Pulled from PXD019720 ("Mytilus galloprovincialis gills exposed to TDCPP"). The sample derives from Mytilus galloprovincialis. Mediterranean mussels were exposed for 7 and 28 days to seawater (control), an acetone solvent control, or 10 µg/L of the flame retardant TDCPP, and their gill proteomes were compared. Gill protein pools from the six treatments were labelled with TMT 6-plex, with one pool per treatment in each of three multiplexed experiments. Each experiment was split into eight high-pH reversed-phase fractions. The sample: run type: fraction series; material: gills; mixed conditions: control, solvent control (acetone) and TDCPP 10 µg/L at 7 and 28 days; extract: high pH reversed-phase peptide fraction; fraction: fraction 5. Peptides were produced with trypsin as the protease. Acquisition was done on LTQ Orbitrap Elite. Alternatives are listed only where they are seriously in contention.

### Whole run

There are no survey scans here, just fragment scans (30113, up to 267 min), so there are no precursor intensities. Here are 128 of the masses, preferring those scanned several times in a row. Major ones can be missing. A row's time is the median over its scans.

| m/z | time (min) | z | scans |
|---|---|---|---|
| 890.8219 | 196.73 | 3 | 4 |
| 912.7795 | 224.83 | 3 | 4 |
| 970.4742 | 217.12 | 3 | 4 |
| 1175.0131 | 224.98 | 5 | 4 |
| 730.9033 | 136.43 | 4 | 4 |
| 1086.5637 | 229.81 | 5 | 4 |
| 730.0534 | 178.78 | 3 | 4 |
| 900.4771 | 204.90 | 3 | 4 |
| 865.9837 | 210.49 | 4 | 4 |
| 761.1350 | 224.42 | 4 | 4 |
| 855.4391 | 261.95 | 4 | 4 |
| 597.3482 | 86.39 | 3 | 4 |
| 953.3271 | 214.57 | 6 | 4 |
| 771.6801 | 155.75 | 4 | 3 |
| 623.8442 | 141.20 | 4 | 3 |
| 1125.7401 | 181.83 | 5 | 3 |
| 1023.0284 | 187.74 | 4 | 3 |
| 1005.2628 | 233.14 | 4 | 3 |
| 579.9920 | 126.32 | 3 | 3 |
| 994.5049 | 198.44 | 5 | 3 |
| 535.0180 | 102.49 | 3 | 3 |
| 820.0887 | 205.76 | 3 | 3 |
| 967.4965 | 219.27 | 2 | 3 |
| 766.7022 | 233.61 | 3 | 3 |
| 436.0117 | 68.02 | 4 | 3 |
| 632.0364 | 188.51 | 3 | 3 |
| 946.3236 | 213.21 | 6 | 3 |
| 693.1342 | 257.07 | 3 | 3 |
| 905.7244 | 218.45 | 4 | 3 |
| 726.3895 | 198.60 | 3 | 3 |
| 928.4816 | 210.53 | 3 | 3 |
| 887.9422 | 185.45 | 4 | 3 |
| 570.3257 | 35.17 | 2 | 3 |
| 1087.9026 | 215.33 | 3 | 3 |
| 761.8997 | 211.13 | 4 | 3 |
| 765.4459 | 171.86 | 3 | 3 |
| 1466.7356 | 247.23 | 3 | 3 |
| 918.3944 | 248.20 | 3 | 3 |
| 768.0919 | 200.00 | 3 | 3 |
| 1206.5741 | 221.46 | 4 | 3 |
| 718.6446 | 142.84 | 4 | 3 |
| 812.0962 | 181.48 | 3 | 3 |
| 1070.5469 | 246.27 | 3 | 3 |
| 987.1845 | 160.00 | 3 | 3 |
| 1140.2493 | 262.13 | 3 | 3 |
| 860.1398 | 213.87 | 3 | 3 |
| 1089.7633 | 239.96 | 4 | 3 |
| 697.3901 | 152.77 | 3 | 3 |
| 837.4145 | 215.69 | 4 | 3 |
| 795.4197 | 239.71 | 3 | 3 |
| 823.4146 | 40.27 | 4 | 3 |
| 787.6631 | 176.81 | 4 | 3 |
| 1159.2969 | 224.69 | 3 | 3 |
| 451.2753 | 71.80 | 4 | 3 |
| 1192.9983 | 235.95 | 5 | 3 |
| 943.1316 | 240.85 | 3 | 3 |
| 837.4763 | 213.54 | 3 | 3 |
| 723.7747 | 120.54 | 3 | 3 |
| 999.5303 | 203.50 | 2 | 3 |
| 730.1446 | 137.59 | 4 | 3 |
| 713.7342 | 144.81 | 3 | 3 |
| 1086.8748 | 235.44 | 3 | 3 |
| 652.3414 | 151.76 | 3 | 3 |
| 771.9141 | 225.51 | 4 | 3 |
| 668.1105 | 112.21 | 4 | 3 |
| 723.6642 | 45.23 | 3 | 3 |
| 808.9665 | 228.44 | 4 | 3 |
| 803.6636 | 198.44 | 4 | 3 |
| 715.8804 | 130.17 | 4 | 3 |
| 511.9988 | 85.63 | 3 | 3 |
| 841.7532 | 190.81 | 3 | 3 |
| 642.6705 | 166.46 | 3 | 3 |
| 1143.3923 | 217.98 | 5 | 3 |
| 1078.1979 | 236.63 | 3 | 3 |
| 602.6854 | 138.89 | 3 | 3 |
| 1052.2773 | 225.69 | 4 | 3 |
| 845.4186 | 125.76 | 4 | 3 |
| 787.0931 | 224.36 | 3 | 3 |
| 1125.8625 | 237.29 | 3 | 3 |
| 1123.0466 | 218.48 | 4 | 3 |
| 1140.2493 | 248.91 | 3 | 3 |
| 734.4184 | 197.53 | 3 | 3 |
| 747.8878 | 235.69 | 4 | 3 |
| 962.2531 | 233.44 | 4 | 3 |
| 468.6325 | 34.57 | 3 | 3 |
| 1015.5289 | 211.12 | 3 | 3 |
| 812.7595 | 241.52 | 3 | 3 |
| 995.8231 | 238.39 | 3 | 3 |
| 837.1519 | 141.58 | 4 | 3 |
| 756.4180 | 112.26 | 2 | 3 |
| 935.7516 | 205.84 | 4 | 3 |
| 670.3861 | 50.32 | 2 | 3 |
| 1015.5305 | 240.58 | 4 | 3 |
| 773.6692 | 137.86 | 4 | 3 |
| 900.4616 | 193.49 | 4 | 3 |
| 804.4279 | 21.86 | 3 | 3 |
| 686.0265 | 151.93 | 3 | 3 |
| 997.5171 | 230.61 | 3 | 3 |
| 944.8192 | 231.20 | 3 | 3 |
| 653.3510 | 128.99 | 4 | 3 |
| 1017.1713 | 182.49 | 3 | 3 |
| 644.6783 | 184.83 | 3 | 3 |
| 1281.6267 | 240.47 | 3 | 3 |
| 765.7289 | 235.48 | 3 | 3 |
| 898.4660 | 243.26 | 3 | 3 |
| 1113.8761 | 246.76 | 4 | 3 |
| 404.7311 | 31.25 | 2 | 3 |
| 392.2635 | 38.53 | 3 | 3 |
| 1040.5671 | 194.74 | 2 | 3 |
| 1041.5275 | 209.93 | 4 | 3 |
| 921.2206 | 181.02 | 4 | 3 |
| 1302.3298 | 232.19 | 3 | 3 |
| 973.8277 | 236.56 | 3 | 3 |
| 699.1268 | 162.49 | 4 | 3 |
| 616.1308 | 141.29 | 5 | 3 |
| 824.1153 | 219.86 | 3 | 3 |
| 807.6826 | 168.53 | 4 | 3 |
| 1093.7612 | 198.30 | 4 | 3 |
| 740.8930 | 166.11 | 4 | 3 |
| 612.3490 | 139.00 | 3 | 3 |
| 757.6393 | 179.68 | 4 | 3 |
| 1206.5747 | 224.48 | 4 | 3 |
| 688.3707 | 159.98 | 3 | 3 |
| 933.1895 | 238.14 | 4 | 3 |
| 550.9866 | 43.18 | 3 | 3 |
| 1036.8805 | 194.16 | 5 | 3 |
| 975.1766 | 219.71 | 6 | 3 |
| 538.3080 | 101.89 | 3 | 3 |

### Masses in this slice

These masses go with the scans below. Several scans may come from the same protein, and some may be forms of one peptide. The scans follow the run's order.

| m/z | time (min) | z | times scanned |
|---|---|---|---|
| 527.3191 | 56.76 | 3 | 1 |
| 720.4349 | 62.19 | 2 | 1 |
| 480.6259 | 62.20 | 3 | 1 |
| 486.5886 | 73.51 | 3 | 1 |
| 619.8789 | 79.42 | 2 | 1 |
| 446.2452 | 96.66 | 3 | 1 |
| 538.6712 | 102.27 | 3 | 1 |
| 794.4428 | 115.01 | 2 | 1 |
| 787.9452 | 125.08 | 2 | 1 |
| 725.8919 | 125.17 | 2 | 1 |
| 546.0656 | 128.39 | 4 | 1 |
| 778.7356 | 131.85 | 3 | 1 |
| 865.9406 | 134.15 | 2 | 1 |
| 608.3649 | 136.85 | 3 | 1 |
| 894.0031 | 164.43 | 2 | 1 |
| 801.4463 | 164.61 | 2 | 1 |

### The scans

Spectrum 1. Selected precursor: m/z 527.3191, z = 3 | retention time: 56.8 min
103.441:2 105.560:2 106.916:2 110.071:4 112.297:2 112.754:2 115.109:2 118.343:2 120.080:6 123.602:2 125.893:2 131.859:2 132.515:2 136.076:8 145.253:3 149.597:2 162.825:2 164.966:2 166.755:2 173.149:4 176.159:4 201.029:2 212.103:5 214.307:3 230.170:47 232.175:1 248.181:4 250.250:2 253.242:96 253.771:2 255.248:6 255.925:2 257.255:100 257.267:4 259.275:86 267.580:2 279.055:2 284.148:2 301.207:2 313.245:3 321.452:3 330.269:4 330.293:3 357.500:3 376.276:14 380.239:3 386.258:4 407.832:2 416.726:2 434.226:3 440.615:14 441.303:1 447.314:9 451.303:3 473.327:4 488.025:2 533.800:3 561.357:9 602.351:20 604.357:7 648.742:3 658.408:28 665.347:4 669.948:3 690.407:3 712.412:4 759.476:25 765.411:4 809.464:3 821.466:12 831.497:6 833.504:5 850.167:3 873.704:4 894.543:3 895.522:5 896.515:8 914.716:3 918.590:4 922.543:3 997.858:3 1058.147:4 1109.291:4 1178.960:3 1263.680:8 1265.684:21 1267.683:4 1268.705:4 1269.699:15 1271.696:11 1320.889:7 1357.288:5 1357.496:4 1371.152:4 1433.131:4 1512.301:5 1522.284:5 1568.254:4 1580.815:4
Peptide: [+229.1629]-K[+229.1629]GDYPNAK[+229.1629]
Match probability: 0.90
From: Stress-induced-phosphoprotein 1 (MGAL_10B006565, A0A8B6HJH3)
Annotation: imm(Y) = 136.076; cleaved tag = 230.170; y1 = 376.276; b3++ = 380.239; y2 = 447.314; y3 = 561.357; y4 = 658.408; b3 = 759.476; y5 = 821.466; a4 = 894.543; b4 = 922.543

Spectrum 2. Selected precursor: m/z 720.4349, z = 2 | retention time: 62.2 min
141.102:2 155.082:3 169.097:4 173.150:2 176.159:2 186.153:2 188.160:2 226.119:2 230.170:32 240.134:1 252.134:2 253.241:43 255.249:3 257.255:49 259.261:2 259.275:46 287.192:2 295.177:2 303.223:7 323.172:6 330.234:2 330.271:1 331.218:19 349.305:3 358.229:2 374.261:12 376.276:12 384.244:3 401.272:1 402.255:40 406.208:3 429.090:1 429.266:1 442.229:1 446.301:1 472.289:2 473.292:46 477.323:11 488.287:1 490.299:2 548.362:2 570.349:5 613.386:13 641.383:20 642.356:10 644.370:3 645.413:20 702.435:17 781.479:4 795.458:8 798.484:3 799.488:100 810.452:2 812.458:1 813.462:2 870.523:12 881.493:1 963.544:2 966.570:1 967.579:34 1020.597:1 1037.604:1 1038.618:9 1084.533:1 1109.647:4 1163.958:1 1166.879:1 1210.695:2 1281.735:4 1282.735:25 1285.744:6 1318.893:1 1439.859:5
Peptide: [+229.1629]-TAAPAPGPATK[+229.1629]
Match probability: 0.99
From: Transglutaminase-like domain-containing protein (MGAL_10B086807, A0A8B6H439)
Annotation: int. AP-CO = 141.102; int. PG = 155.082; int. AP = 169.097; int. APG = 226.119; cleaved tag = 230.170; int. AAP = 240.134; int. PGP = 252.134; a1 = 303.223; int. PAPG = 323.172; b1 = 331.218; a2 = 374.261; y1 = 376.276; b2-H2O = 384.244; b2 = 402.255; b3 = 473.292; y2 = 477.323; y3 = 548.362; b4 = 570.349; a5 = 613.386; b5 = 641.383; y4 = 645.413; y5 = 702.435; y6-H2O = 781.479; b7 = 795.458; y6 = 799.488; y7 = 870.523; b9 = 963.544; y8 = 967.579; y9-H2O = 1020.597; y9 = 1038.618; y10 = 1109.647; precursor = 1439.859

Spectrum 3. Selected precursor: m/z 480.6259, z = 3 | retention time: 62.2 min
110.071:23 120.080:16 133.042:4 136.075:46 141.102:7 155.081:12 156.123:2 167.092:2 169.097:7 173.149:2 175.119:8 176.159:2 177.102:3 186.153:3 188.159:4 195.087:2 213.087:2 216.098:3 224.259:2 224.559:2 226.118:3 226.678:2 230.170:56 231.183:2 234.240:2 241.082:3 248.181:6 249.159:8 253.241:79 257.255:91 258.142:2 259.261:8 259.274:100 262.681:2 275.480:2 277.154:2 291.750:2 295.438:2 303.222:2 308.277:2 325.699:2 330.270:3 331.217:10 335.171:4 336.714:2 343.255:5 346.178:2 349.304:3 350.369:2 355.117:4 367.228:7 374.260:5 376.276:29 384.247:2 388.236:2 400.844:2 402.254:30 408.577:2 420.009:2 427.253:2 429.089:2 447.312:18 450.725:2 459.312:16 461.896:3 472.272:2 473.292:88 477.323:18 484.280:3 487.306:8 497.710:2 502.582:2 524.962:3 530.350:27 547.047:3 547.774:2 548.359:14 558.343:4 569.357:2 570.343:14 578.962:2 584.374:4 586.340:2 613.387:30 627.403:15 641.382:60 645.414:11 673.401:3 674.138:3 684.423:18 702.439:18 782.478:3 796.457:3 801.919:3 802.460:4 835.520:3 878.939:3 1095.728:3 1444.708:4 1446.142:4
The same neutral mass as scan 2, in a different charge state and at about the same time. The peaks in common include that scan's b3, b4, b5, y1, y2, y3, y4 and y5.
Peptide: [+229.1629]-TAAPAPGPATK[+229.1629]
Match probability: 0.99
From: Transglutaminase-like domain-containing protein (MGAL_10B086807, A0A8B6H439)
Annotation: int. APG = 226.118; cleaved tag = 230.170; a1 = 303.222; b1 = 331.217; a2 = 374.260; y1 = 376.276; b2-H2O = 384.247; b2 = 402.254; y7-NH3++ = 427.253; y2-H2O = 459.312; b3 = 473.292; y2 = 477.323; y3-H2O = 530.350; y3 = 548.359; b4 = 570.343; a5 = 613.387; y4-H2O = 627.403; b5 = 641.382; y4 = 645.414; y5-H2O = 684.423; y5 = 702.439

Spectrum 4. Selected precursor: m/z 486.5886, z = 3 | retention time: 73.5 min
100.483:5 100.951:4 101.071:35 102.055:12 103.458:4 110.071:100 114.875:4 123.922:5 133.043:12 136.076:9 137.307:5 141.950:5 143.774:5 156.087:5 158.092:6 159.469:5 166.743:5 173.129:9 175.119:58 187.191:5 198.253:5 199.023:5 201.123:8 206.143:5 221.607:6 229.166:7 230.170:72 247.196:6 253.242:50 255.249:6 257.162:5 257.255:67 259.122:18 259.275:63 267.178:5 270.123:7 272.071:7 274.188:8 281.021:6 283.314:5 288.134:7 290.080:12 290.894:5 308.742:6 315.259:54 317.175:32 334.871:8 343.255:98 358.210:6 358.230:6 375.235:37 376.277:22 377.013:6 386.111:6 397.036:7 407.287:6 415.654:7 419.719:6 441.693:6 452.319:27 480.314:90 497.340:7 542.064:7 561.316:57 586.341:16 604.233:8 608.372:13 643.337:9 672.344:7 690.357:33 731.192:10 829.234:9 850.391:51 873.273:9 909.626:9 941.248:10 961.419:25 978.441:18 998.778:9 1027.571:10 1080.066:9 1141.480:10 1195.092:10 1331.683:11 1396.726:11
Peptide: [+229.1629]-LHQC[+57.0215]EWTVR
Match probability: 0.99
From: Retinal-binding protein (MGAL_10B058381, A0A8B6G2I6)
Annotation: imm(Q) = 101.071; imm(E) = 102.055; imm(H) = 110.071; imm(C(cam)) = 133.043; y1-NH3 = 158.092; int. TV-CO = 173.129; y1 = 175.119; int. TV = 201.123; cleaved tag = 230.170; y2-NH3 = 257.162; int. WT-H2O = 270.123; int. C[+57.0215]E-H2O = 272.071; y2 = 274.188; int. WT = 288.134; int. C[+57.0215]E = 290.080; a1 = 315.259; b1 = 343.255; y3-NH3 = 358.210; y3 = 375.235; a2 = 452.319; b2 = 480.314; y4 = 561.316; b3 = 608.372; y5-H2O = 672.344; y5 = 690.357; y6 = 850.391; y7-NH3 = 961.419; y7 = 978.441

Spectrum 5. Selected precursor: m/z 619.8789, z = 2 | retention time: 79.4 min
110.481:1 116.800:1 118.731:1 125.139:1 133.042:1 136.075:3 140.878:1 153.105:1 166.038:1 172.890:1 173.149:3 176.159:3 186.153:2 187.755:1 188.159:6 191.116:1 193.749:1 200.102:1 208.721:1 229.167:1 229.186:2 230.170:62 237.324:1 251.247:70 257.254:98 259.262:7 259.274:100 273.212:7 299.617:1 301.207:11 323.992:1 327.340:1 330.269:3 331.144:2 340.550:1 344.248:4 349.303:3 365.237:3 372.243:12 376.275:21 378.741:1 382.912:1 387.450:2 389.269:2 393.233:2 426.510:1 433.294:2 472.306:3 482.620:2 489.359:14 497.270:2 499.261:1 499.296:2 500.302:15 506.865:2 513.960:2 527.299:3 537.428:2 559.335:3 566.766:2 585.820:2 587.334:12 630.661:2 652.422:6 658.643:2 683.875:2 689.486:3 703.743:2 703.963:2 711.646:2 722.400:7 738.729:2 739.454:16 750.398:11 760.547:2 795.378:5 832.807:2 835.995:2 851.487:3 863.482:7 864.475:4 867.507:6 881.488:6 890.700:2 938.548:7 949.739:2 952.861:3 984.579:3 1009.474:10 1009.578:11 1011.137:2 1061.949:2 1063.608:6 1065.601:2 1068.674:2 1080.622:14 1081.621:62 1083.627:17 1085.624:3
Peptide: [+229.1629]-AAQSYLK[+229.1629]
Match probability: 0.99
From: Stress-induced-phosphoprotein 1 (MGAL_10B006565, A0A8B6HJH3)
Annotation: imm(Y) = 136.075; cleaved tag = 230.170; a1 = 273.212; b1 = 301.207; a2 = 344.248; b2 = 372.243; y1 = 376.275; a3 = 472.306; y2 = 489.359; b3 = 500.302; a4 = 559.335; b4 = 587.334; y3 = 652.422; a5 = 722.400; y4 = 739.454; b5 = 750.398; b6 = 863.482; y5 = 867.507; y6 = 938.548

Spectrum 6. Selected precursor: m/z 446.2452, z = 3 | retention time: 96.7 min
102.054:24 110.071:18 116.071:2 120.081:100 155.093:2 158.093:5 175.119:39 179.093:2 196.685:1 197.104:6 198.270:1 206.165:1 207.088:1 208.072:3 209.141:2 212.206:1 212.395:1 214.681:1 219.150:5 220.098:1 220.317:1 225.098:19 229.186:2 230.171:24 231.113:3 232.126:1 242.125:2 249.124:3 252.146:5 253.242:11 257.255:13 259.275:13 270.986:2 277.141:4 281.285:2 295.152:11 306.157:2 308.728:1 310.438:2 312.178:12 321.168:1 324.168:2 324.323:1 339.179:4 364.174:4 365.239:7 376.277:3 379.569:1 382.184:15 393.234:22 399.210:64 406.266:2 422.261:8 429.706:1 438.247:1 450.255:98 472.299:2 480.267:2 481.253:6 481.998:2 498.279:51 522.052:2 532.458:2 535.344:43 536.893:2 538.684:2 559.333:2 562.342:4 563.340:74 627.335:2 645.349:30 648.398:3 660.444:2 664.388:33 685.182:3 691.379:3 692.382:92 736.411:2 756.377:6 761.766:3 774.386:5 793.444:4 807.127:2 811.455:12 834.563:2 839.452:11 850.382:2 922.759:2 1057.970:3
Peptide: [+229.1629]-YGLEFVSHR
Match probability: 0.99
From: Transglutaminase-like domain-containing protein (MGAL_10B086807, A0A8B6H439)
Annotation: imm(E) = 102.054; imm(H) = 110.071; imm(F) = 120.081; y1-NH3 = 158.093; y1 = 175.119; int. SH-CO = 197.104; int. SH-H2O = 207.088; int. SH = 225.098; cleaved tag = 230.171; y2-NH3 = 295.152; int. VSH-H2O = 306.157; y2 = 312.178; int. VSH = 324.168; a1 = 365.239; y3-NH3 = 382.184; b1 = 393.234; y3 = 399.210; a2 = 422.261; b2 = 450.255; y4-H2O = 480.267; y4-NH3 = 481.253; y4 = 498.279; a3 = 535.344; b3 = 563.340; y5-H2O = 627.335; y5 = 645.349; a4 = 664.388; b4 = 692.382; y6-H2O = 756.377; y6 = 774.386; a5 = 811.455; b5 = 839.452

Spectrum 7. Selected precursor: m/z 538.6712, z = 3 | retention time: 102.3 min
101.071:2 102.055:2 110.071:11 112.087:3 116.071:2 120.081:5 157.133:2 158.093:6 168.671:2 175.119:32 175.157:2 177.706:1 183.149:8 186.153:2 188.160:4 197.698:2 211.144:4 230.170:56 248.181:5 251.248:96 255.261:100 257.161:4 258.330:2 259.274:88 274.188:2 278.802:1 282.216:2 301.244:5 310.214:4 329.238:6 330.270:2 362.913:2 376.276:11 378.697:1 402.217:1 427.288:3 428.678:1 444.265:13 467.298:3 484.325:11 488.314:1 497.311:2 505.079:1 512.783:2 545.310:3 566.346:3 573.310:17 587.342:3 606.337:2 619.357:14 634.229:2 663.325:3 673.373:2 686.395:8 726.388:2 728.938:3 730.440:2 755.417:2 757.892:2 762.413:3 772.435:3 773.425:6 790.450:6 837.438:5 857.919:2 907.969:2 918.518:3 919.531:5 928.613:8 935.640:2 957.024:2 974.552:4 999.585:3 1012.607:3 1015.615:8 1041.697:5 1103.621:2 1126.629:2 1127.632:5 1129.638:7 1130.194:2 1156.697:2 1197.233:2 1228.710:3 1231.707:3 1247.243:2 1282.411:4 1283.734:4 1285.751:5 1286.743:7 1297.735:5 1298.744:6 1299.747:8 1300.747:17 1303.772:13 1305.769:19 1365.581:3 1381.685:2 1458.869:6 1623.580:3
Peptide: [+229.1629]-VDELSK[+229.1629]PIVR
Match probability: 0.99
From: Uncharacterized protein (MGAL_10B001231, A0A8B6GDL8)
Annotation: imm(E) = 102.055; imm(R-NH3) = 112.087; y1-NH3 = 158.093; y1 = 175.119; cleaved tag = 230.170; y2-NH3 = 257.161; y2 = 274.188; a1 = 301.244; b1 = 329.238; b2 = 444.265; y4-NH3 = 467.298; y4 = 484.325; a3 = 545.310; b3 = 573.310; b4 = 686.395; b5-H2O = 755.417; b5 = 773.425; y6 = 928.613; y7 = 1041.697

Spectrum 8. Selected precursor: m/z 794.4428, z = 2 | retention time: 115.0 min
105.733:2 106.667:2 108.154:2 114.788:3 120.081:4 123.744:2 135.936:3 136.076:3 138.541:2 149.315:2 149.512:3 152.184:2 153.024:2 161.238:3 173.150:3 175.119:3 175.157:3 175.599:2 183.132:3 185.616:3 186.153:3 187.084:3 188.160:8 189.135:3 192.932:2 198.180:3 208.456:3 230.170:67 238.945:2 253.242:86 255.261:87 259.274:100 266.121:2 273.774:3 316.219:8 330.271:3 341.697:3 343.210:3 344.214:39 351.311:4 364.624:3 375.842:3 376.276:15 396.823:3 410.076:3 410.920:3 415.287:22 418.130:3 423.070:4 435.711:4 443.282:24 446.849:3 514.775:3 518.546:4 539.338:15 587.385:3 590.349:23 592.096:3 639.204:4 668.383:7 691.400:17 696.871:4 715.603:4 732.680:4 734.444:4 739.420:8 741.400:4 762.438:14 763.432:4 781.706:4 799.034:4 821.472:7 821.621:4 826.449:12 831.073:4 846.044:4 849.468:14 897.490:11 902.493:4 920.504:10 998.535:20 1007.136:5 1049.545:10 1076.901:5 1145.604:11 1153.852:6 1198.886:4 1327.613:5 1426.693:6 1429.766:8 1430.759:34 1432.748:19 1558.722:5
Peptide: [+229.1629]-NVFTASAEYK[+229.1629]
Match probability: 0.99
From: Transglutaminase-like domain-containing protein (MGAL_10B086807, A0A8B6H439)
Annotation: imm(F) = 120.081; imm(Y) = 136.076; cleaved tag = 230.170; a1 = 316.219; b1 = 344.214; y1 = 376.276; a2 = 415.287; b2 = 443.282; y2 = 539.338; b3 = 590.349; y3 = 668.383; b4 = 691.400; a5 = 734.444; y4 = 739.420; b5 = 762.438; a6 = 821.472; y5 = 826.449; b6 = 849.468; y6 = 897.490; b7-H2O = 902.493; b7 = 920.504; y7 = 998.535; b8 = 1049.545; y8 = 1145.604

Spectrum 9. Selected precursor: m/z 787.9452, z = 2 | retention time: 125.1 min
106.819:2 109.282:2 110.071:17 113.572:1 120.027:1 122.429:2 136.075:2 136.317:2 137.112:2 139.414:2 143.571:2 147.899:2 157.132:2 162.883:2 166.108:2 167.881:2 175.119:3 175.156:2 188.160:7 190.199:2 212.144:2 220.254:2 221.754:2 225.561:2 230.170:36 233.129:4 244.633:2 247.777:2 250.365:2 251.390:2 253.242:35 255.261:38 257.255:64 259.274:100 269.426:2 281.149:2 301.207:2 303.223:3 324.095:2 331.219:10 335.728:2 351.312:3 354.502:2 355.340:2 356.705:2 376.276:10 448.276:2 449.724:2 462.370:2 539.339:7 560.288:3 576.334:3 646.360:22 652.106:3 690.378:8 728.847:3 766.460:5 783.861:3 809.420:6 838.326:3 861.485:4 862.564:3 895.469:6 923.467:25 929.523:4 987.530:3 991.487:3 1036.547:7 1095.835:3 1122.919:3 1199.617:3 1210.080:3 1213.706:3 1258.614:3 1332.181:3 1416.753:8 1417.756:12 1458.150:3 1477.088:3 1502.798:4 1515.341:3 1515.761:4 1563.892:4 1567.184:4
Peptide: [+229.1629]-TLSDYNIYK[+229.1629]
Match probability: 0.99
From: Ubiquitin-60s x3 ribosomal protein l40 isoform (AM593_01337, A0A3R5TL50)
Annotation: imm(Y) = 136.075; cleaved tag = 230.170; a1 = 303.223; b1 = 331.219; y1 = 376.276; y2 = 539.339; b4 = 646.360; y4 = 766.460; b5 = 809.420; a6 = 895.469; b6 = 923.467; y5 = 929.523; b7 = 1036.547; b8 = 1199.617

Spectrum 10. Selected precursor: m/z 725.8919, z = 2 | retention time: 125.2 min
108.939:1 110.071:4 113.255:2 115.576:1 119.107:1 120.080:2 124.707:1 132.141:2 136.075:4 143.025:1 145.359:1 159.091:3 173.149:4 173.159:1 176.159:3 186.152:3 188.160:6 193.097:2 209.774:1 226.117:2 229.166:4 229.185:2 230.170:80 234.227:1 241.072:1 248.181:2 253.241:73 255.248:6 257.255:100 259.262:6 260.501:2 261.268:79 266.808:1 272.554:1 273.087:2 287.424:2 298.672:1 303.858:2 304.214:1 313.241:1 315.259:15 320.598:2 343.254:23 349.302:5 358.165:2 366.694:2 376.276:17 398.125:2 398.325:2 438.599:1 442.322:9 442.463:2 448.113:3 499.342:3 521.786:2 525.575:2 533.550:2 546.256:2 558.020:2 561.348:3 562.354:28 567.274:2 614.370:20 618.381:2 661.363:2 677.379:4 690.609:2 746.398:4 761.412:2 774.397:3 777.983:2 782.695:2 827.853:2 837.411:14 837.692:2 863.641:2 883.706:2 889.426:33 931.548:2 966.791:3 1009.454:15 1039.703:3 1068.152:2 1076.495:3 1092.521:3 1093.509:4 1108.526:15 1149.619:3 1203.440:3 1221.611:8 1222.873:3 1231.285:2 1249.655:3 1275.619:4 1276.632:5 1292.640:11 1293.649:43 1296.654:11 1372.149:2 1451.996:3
Peptide: [+229.1629]-LVGDC[+57.0215]DWK[+229.1629]
Match probability: 0.99
From: Retinal-binding protein (MGAL_10B058381, A0A8B6G2I6)
Annotation: imm(W) = 159.091; cleaved tag = 230.170; a1 = 315.259; b1 = 343.254; y1 = 376.276; b2 = 442.322; int. GDC[+57.0215]D = 448.113; b3 = 499.342; y7-NH3++ = 546.256; y2 = 562.354; b4 = 614.370; y3 = 677.379; b5 = 774.397; y4 = 837.411; b6 = 889.426; y6 = 1009.454; y7 = 1108.526

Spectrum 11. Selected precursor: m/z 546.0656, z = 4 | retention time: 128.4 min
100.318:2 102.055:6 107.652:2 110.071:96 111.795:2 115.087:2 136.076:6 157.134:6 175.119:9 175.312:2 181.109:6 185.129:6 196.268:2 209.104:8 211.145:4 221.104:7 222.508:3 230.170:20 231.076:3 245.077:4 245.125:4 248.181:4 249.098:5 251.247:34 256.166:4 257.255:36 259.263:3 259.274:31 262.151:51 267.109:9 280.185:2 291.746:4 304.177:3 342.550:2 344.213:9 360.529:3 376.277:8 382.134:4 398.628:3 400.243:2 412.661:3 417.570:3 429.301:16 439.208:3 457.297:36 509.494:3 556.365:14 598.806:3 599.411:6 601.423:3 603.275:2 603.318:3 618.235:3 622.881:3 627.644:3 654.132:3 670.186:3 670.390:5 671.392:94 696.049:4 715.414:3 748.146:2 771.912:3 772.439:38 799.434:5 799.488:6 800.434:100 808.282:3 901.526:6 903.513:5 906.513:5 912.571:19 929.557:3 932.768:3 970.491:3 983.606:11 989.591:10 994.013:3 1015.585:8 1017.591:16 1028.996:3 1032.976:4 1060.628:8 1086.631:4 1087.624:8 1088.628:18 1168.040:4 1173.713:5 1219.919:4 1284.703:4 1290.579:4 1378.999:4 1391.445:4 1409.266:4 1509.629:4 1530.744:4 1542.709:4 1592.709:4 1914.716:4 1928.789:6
Peptide: [+229.1629]-GGLVDEHALAAALK[+229.1629]DSR
Match probability: 0.99
From: C-terminal-binding protein 2 (MGAL_10B051671, A0A8B6H0Z8)
Annotation: imm(E) = 102.055; imm(H) = 110.071; int. AL-CO = 157.134; y1 = 175.119; int. HA-CO = 181.109; int. AL = 185.129; int. HA = 209.104; cleaved tag = 230.170; int. DE = 245.077; y2-NH3 = 245.125; int. EH-H2O = 249.098; int. ALA = 256.166; y2 = 262.151; int. EH = 267.109; b2 = 344.213; int. DEH = 382.134; a3 = 429.301; b3 = 457.297; b4 = 556.365; y10++ = 622.881; b5 = 671.392; a6 = 772.439; b6 = 800.434; y6-NH3 = 901.526; y7 = 989.591; y8 = 1060.628; y9 = 1173.713

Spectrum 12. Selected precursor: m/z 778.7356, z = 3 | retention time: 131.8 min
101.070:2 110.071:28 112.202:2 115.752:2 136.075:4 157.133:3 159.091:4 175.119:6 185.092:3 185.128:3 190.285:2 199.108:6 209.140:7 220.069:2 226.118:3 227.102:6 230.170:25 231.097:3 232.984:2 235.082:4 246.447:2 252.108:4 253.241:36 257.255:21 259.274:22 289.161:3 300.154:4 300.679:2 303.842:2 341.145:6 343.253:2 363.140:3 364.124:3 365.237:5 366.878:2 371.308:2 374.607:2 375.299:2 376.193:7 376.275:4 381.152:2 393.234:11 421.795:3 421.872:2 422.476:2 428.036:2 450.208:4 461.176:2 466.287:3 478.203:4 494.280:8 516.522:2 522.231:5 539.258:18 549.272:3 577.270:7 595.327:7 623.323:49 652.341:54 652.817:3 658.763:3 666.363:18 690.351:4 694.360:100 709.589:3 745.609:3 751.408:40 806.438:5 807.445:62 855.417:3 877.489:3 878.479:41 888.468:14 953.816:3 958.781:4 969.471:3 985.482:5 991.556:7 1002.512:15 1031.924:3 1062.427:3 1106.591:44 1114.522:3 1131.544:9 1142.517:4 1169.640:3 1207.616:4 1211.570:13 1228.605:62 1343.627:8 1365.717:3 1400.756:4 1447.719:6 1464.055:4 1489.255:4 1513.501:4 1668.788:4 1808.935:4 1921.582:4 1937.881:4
Peptide: [+229.1629]-YTEAIALDPENHVLYSNR
Match probability: 0.99
From: Stress-induced-phosphoprotein 1 (MGAL_10B006565, A0A8B6HJH3)
Annotation: imm(H) = 110.071; imm(Y) = 136.075; int. AI-CO = 157.133; y1 = 175.119; int. AI = 185.128; int. PE-CO = 199.108; int. PE = 227.102; cleaved tag = 230.170; int. TE = 231.097; int. NH = 252.108; y2 = 289.161; int. ALD = 300.154; int. PEN = 341.145; int. ENH-H2O = 363.140; a1 = 365.237; y3 = 376.193; int. ENH = 381.152; b1 = 393.234; a2 = 466.287; int. PENH = 478.203; b2 = 494.280; y4-NH3 = 522.231; y4 = 539.258; int. PENHV = 577.270; a3 = 595.327; b3 = 623.323; y5 = 652.341; a4 = 666.363; int. PENHVL = 690.351; b4 = 694.360; y6 = 751.408; b5 = 807.445; b6 = 878.479; y7 = 888.468; y8-NH3 = 985.482; b7 = 991.556; y8 = 1002.512; b8 = 1106.591; y9-NH3 = 1114.522; y9 = 1131.544; y10-NH3 = 1211.570; y10 = 1228.605; y11 = 1343.627

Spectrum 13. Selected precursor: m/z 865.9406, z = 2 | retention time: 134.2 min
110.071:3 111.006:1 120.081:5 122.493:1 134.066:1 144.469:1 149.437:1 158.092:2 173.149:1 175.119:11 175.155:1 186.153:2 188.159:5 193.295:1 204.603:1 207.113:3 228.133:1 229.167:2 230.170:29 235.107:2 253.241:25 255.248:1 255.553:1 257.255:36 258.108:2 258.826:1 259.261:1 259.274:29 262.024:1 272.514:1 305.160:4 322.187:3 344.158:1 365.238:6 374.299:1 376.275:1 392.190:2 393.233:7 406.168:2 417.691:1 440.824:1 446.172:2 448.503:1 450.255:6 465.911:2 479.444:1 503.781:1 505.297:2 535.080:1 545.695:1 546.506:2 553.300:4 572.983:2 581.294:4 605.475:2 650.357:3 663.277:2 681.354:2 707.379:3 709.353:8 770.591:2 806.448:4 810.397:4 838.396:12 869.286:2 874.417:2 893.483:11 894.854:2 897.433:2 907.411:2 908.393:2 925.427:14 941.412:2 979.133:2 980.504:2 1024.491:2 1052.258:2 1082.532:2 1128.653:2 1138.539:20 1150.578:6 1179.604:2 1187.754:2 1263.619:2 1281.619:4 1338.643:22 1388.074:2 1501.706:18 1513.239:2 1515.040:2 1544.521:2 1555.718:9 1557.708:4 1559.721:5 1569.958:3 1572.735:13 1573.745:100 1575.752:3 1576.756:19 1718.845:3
Peptide: [+229.1629]-YGMQESVGGIASFR
Match probability: 0.99
From: Transglutaminase-like domain-containing protein (MGAL_10B086807, A0A8B6H439)
Annotation: imm(F) = 120.081; y1-NH3 = 158.092; y1 = 175.119; int. GGI = 228.133; cleaved tag = 230.170; y2-NH3 = 305.160; y2 = 322.187; a1 = 365.238; y3-NH3 = 392.190; b1 = 393.233; int. GMQE = 446.172; b2 = 450.255; a3 = 553.300; b3 = 581.294; y6 = 650.357; a4 = 681.354; y7 = 707.379; b4 = 709.353; y8 = 806.448; a5 = 810.397; b5 = 838.396; y9 = 893.483; a6 = 897.433; b6-H2O = 907.411; b6-NH3 = 908.393; b6 = 925.427; b7 = 1024.491; b9 = 1138.539; y11 = 1150.578; y12-H2O = 1263.619; y12 = 1281.619; y13 = 1338.643

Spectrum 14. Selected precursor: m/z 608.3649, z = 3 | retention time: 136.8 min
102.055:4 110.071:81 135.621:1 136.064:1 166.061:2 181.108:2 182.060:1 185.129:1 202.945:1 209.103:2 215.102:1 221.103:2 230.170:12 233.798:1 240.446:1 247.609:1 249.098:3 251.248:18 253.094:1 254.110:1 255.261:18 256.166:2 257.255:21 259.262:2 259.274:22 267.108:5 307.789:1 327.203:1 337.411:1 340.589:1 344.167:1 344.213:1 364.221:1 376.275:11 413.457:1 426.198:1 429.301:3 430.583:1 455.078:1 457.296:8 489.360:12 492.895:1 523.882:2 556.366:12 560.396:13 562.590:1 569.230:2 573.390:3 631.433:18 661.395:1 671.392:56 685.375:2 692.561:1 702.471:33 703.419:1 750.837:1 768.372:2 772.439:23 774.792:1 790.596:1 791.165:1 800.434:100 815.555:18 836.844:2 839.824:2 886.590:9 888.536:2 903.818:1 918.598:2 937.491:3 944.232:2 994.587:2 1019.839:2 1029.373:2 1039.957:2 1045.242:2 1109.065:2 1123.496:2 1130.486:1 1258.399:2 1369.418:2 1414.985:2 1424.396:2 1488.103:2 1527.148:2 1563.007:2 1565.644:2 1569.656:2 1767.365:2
Against scan 11, the neutral mass is about 358.16 Da lighter. Recurring here: scan 11's b2, b3, b4, b5 and b6. Shifted by that mass: scan 11's y7 to 631.433 (y4 here), y8 to 702.471 (y5 here), y9 to 815.555 (y6 here).
Peptide: [+229.1629]-GGLVDEHALAAALK[+229.1629]
Match probability: 0.99
From: C-terminal-binding protein 2 (MGAL_10B051671, A0A8B6H0Z8)
Annotation: imm(E) = 102.055; imm(H) = 110.071; int. HA-CO = 181.108; int. AL = 185.129; int. HA = 209.103; int. VD = 215.102; cleaved tag = 230.170; int. EH-H2O = 249.098; int. ALA = 256.166; int. EH = 267.108; int. ALAA = 327.203; b2 = 344.213; y1 = 376.275; a3 = 429.301; b3 = 457.296; y2 = 489.360; b4 = 556.366; y3 = 560.396; y4 = 631.433; b5 = 671.392; y5 = 702.471; a6 = 772.439; b6 = 800.434; y6 = 815.555; y7 = 886.590; b7 = 937.491

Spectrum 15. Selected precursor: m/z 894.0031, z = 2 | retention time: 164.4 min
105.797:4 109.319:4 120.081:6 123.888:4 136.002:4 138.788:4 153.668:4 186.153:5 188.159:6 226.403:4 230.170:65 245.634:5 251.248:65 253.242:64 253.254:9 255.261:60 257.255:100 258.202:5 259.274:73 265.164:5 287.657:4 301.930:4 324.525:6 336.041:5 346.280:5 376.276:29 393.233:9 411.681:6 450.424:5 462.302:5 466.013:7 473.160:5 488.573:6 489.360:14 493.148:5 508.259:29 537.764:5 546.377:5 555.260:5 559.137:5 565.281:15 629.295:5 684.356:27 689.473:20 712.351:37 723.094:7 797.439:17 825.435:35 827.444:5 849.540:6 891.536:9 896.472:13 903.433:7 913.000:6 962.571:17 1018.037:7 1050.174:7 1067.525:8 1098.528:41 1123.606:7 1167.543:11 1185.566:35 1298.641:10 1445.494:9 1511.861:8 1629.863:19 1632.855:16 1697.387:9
Peptide: [+229.1629]-YDGFLASDSIIK[+229.1629]
Match probability: 0.99
From: Large ribosomal subunit protein uL1 (MGAL_10B054213, A0A8B6CGB4)
Annotation: imm(F) = 120.081; cleaved tag = 230.170; y1 = 376.276; b1 = 393.233; y2 = 489.360; b2 = 508.259; b3 = 565.281; a4 = 684.356; y4 = 689.473; b4 = 712.351; a5 = 797.439; b5 = 825.435; y6 = 891.536; b6 = 896.472; y7 = 962.571; b8 = 1098.528; b9-H2O = 1167.543; b9 = 1185.566; b10 = 1298.641

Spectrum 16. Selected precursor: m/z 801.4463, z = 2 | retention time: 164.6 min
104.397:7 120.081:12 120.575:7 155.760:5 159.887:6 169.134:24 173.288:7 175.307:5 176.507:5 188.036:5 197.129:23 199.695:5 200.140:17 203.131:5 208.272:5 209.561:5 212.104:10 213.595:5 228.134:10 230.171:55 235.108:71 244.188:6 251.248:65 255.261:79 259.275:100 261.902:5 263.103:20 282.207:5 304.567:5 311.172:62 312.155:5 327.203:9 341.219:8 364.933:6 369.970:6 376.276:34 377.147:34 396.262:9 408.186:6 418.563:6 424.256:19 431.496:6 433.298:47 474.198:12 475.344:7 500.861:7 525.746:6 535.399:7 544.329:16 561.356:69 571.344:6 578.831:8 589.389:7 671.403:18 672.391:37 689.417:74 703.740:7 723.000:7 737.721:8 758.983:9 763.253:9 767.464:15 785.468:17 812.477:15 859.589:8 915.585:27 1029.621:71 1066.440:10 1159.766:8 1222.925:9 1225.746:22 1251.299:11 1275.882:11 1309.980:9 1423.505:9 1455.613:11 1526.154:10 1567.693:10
Peptide: DFNPVNILQQGK[+229.1629]
Match probability: 0.99
From: Transglutaminase-like domain-containing protein (MGAL_10B086807, A0A8B6H439)
Annotation: imm(F) = 120.081; cleaved tag = 230.171; a2 = 235.108; b2 = 263.103; int. NPV = 311.172; int. VNI = 327.203; int. NIL = 341.219; y1 = 376.276; b3 = 377.147; int. PVNI = 424.256; y2 = 433.298; b4 = 474.198; y3-NH3 = 544.329; y3 = 561.356; y4-H2O = 671.403; y4-NH3 = 672.391; y4 = 689.417; y5-NH3 = 785.468; y6 = 915.585; y7 = 1029.621; y9 = 1225.746

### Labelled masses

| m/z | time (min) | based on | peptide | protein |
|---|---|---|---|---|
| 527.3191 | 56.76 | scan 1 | [+229.1629]-K[+229.1629]GDYPNAK[+229.1629] | Stress-induced-phosphoprotein 1 (A0A8B6HJH3) |
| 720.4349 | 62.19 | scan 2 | [+229.1629]-TAAPAPGPATK[+229.1629] | Transglutaminase-like domain-containing protein (A0A8B6H439) |
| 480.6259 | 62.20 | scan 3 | [+229.1629]-TAAPAPGPATK[+229.1629] | Transglutaminase-like domain-containing protein (A0A8B6H439) |
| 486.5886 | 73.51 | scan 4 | [+229.1629]-LHQC[+57.0215]EWTVR | Retinal-binding protein (A0A8B6G2I6) |
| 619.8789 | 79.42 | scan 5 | [+229.1629]-AAQSYLK[+229.1629] | Stress-induced-phosphoprotein 1 (A0A8B6HJH3) |
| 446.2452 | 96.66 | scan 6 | [+229.1629]-YGLEFVSHR | Transglutaminase-like domain-containing protein (A0A8B6H439) |
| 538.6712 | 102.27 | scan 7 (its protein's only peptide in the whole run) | [+229.1629]-VDELSK[+229.1629]PIVR | Uncharacterized protein (A0A8B6GDL8) (rests on one peptide) |
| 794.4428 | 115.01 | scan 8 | [+229.1629]-NVFTASAEYK[+229.1629] | Transglutaminase-like domain-containing protein (A0A8B6H439) |
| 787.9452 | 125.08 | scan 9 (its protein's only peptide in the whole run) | [+229.1629]-TLSDYNIYK[+229.1629] | Ubiquitin-60s x3 ribosomal protein l40 isoform (A0A3R5TL50) (rests on one peptide) |
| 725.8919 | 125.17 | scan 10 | [+229.1629]-LVGDC[+57.0215]DWK[+229.1629] | Retinal-binding protein (A0A8B6G2I6) |
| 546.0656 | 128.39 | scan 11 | [+229.1629]-GGLVDEHALAAALK[+229.1629]DSR | C-terminal-binding protein 2 (A0A8B6H0Z8) |
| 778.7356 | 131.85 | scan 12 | [+229.1629]-YTEAIALDPENHVLYSNR | Stress-induced-phosphoprotein 1 (A0A8B6HJH3) |
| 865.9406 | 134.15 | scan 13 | [+229.1629]-YGMQESVGGIASFR | Transglutaminase-like domain-containing protein (A0A8B6H439) |
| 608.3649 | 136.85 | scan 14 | [+229.1629]-GGLVDEHALAAALK[+229.1629] | C-terminal-binding protein 2 (A0A8B6H0Z8) |
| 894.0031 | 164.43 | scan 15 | [+229.1629]-YDGFLASDSIIK[+229.1629] | Large ribosomal subunit protein uL1 (A0A8B6CGB4) |
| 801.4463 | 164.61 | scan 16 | DFNPVNILQQGK[+229.1629] | Transglutaminase-like domain-containing protein (A0A8B6H439) |

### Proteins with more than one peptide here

- Scans 1, 5 and 12: 3 peptides of Stress-induced-phosphoprotein 1 (MGAL_10B006565, A0A8B6HJH3). These scans cover residues 32-49, 390-397 and 464-470 of its 557 residues.
- Scans 2, 3, 6, 8, 13 and 16: 5 peptides of Transglutaminase-like domain-containing protein (MGAL_10B086807, A0A8B6H439). These scans cover residues 6-17, 338-347, 627-637, 852-860 and 906-919 of its 1306 residues.
- Scans 4 and 10: 2 peptides of Retinal-binding protein (MGAL_10B058381, A0A8B6G2I6). These scans cover residues 131-139 and 397-404 of its 415 residues.
- Scans 11 and 14: 2 peptides of C-terminal-binding protein 2 (MGAL_10B051671, A0A8B6H0Z8). These scans cover residues 292-308 of its 455 residues.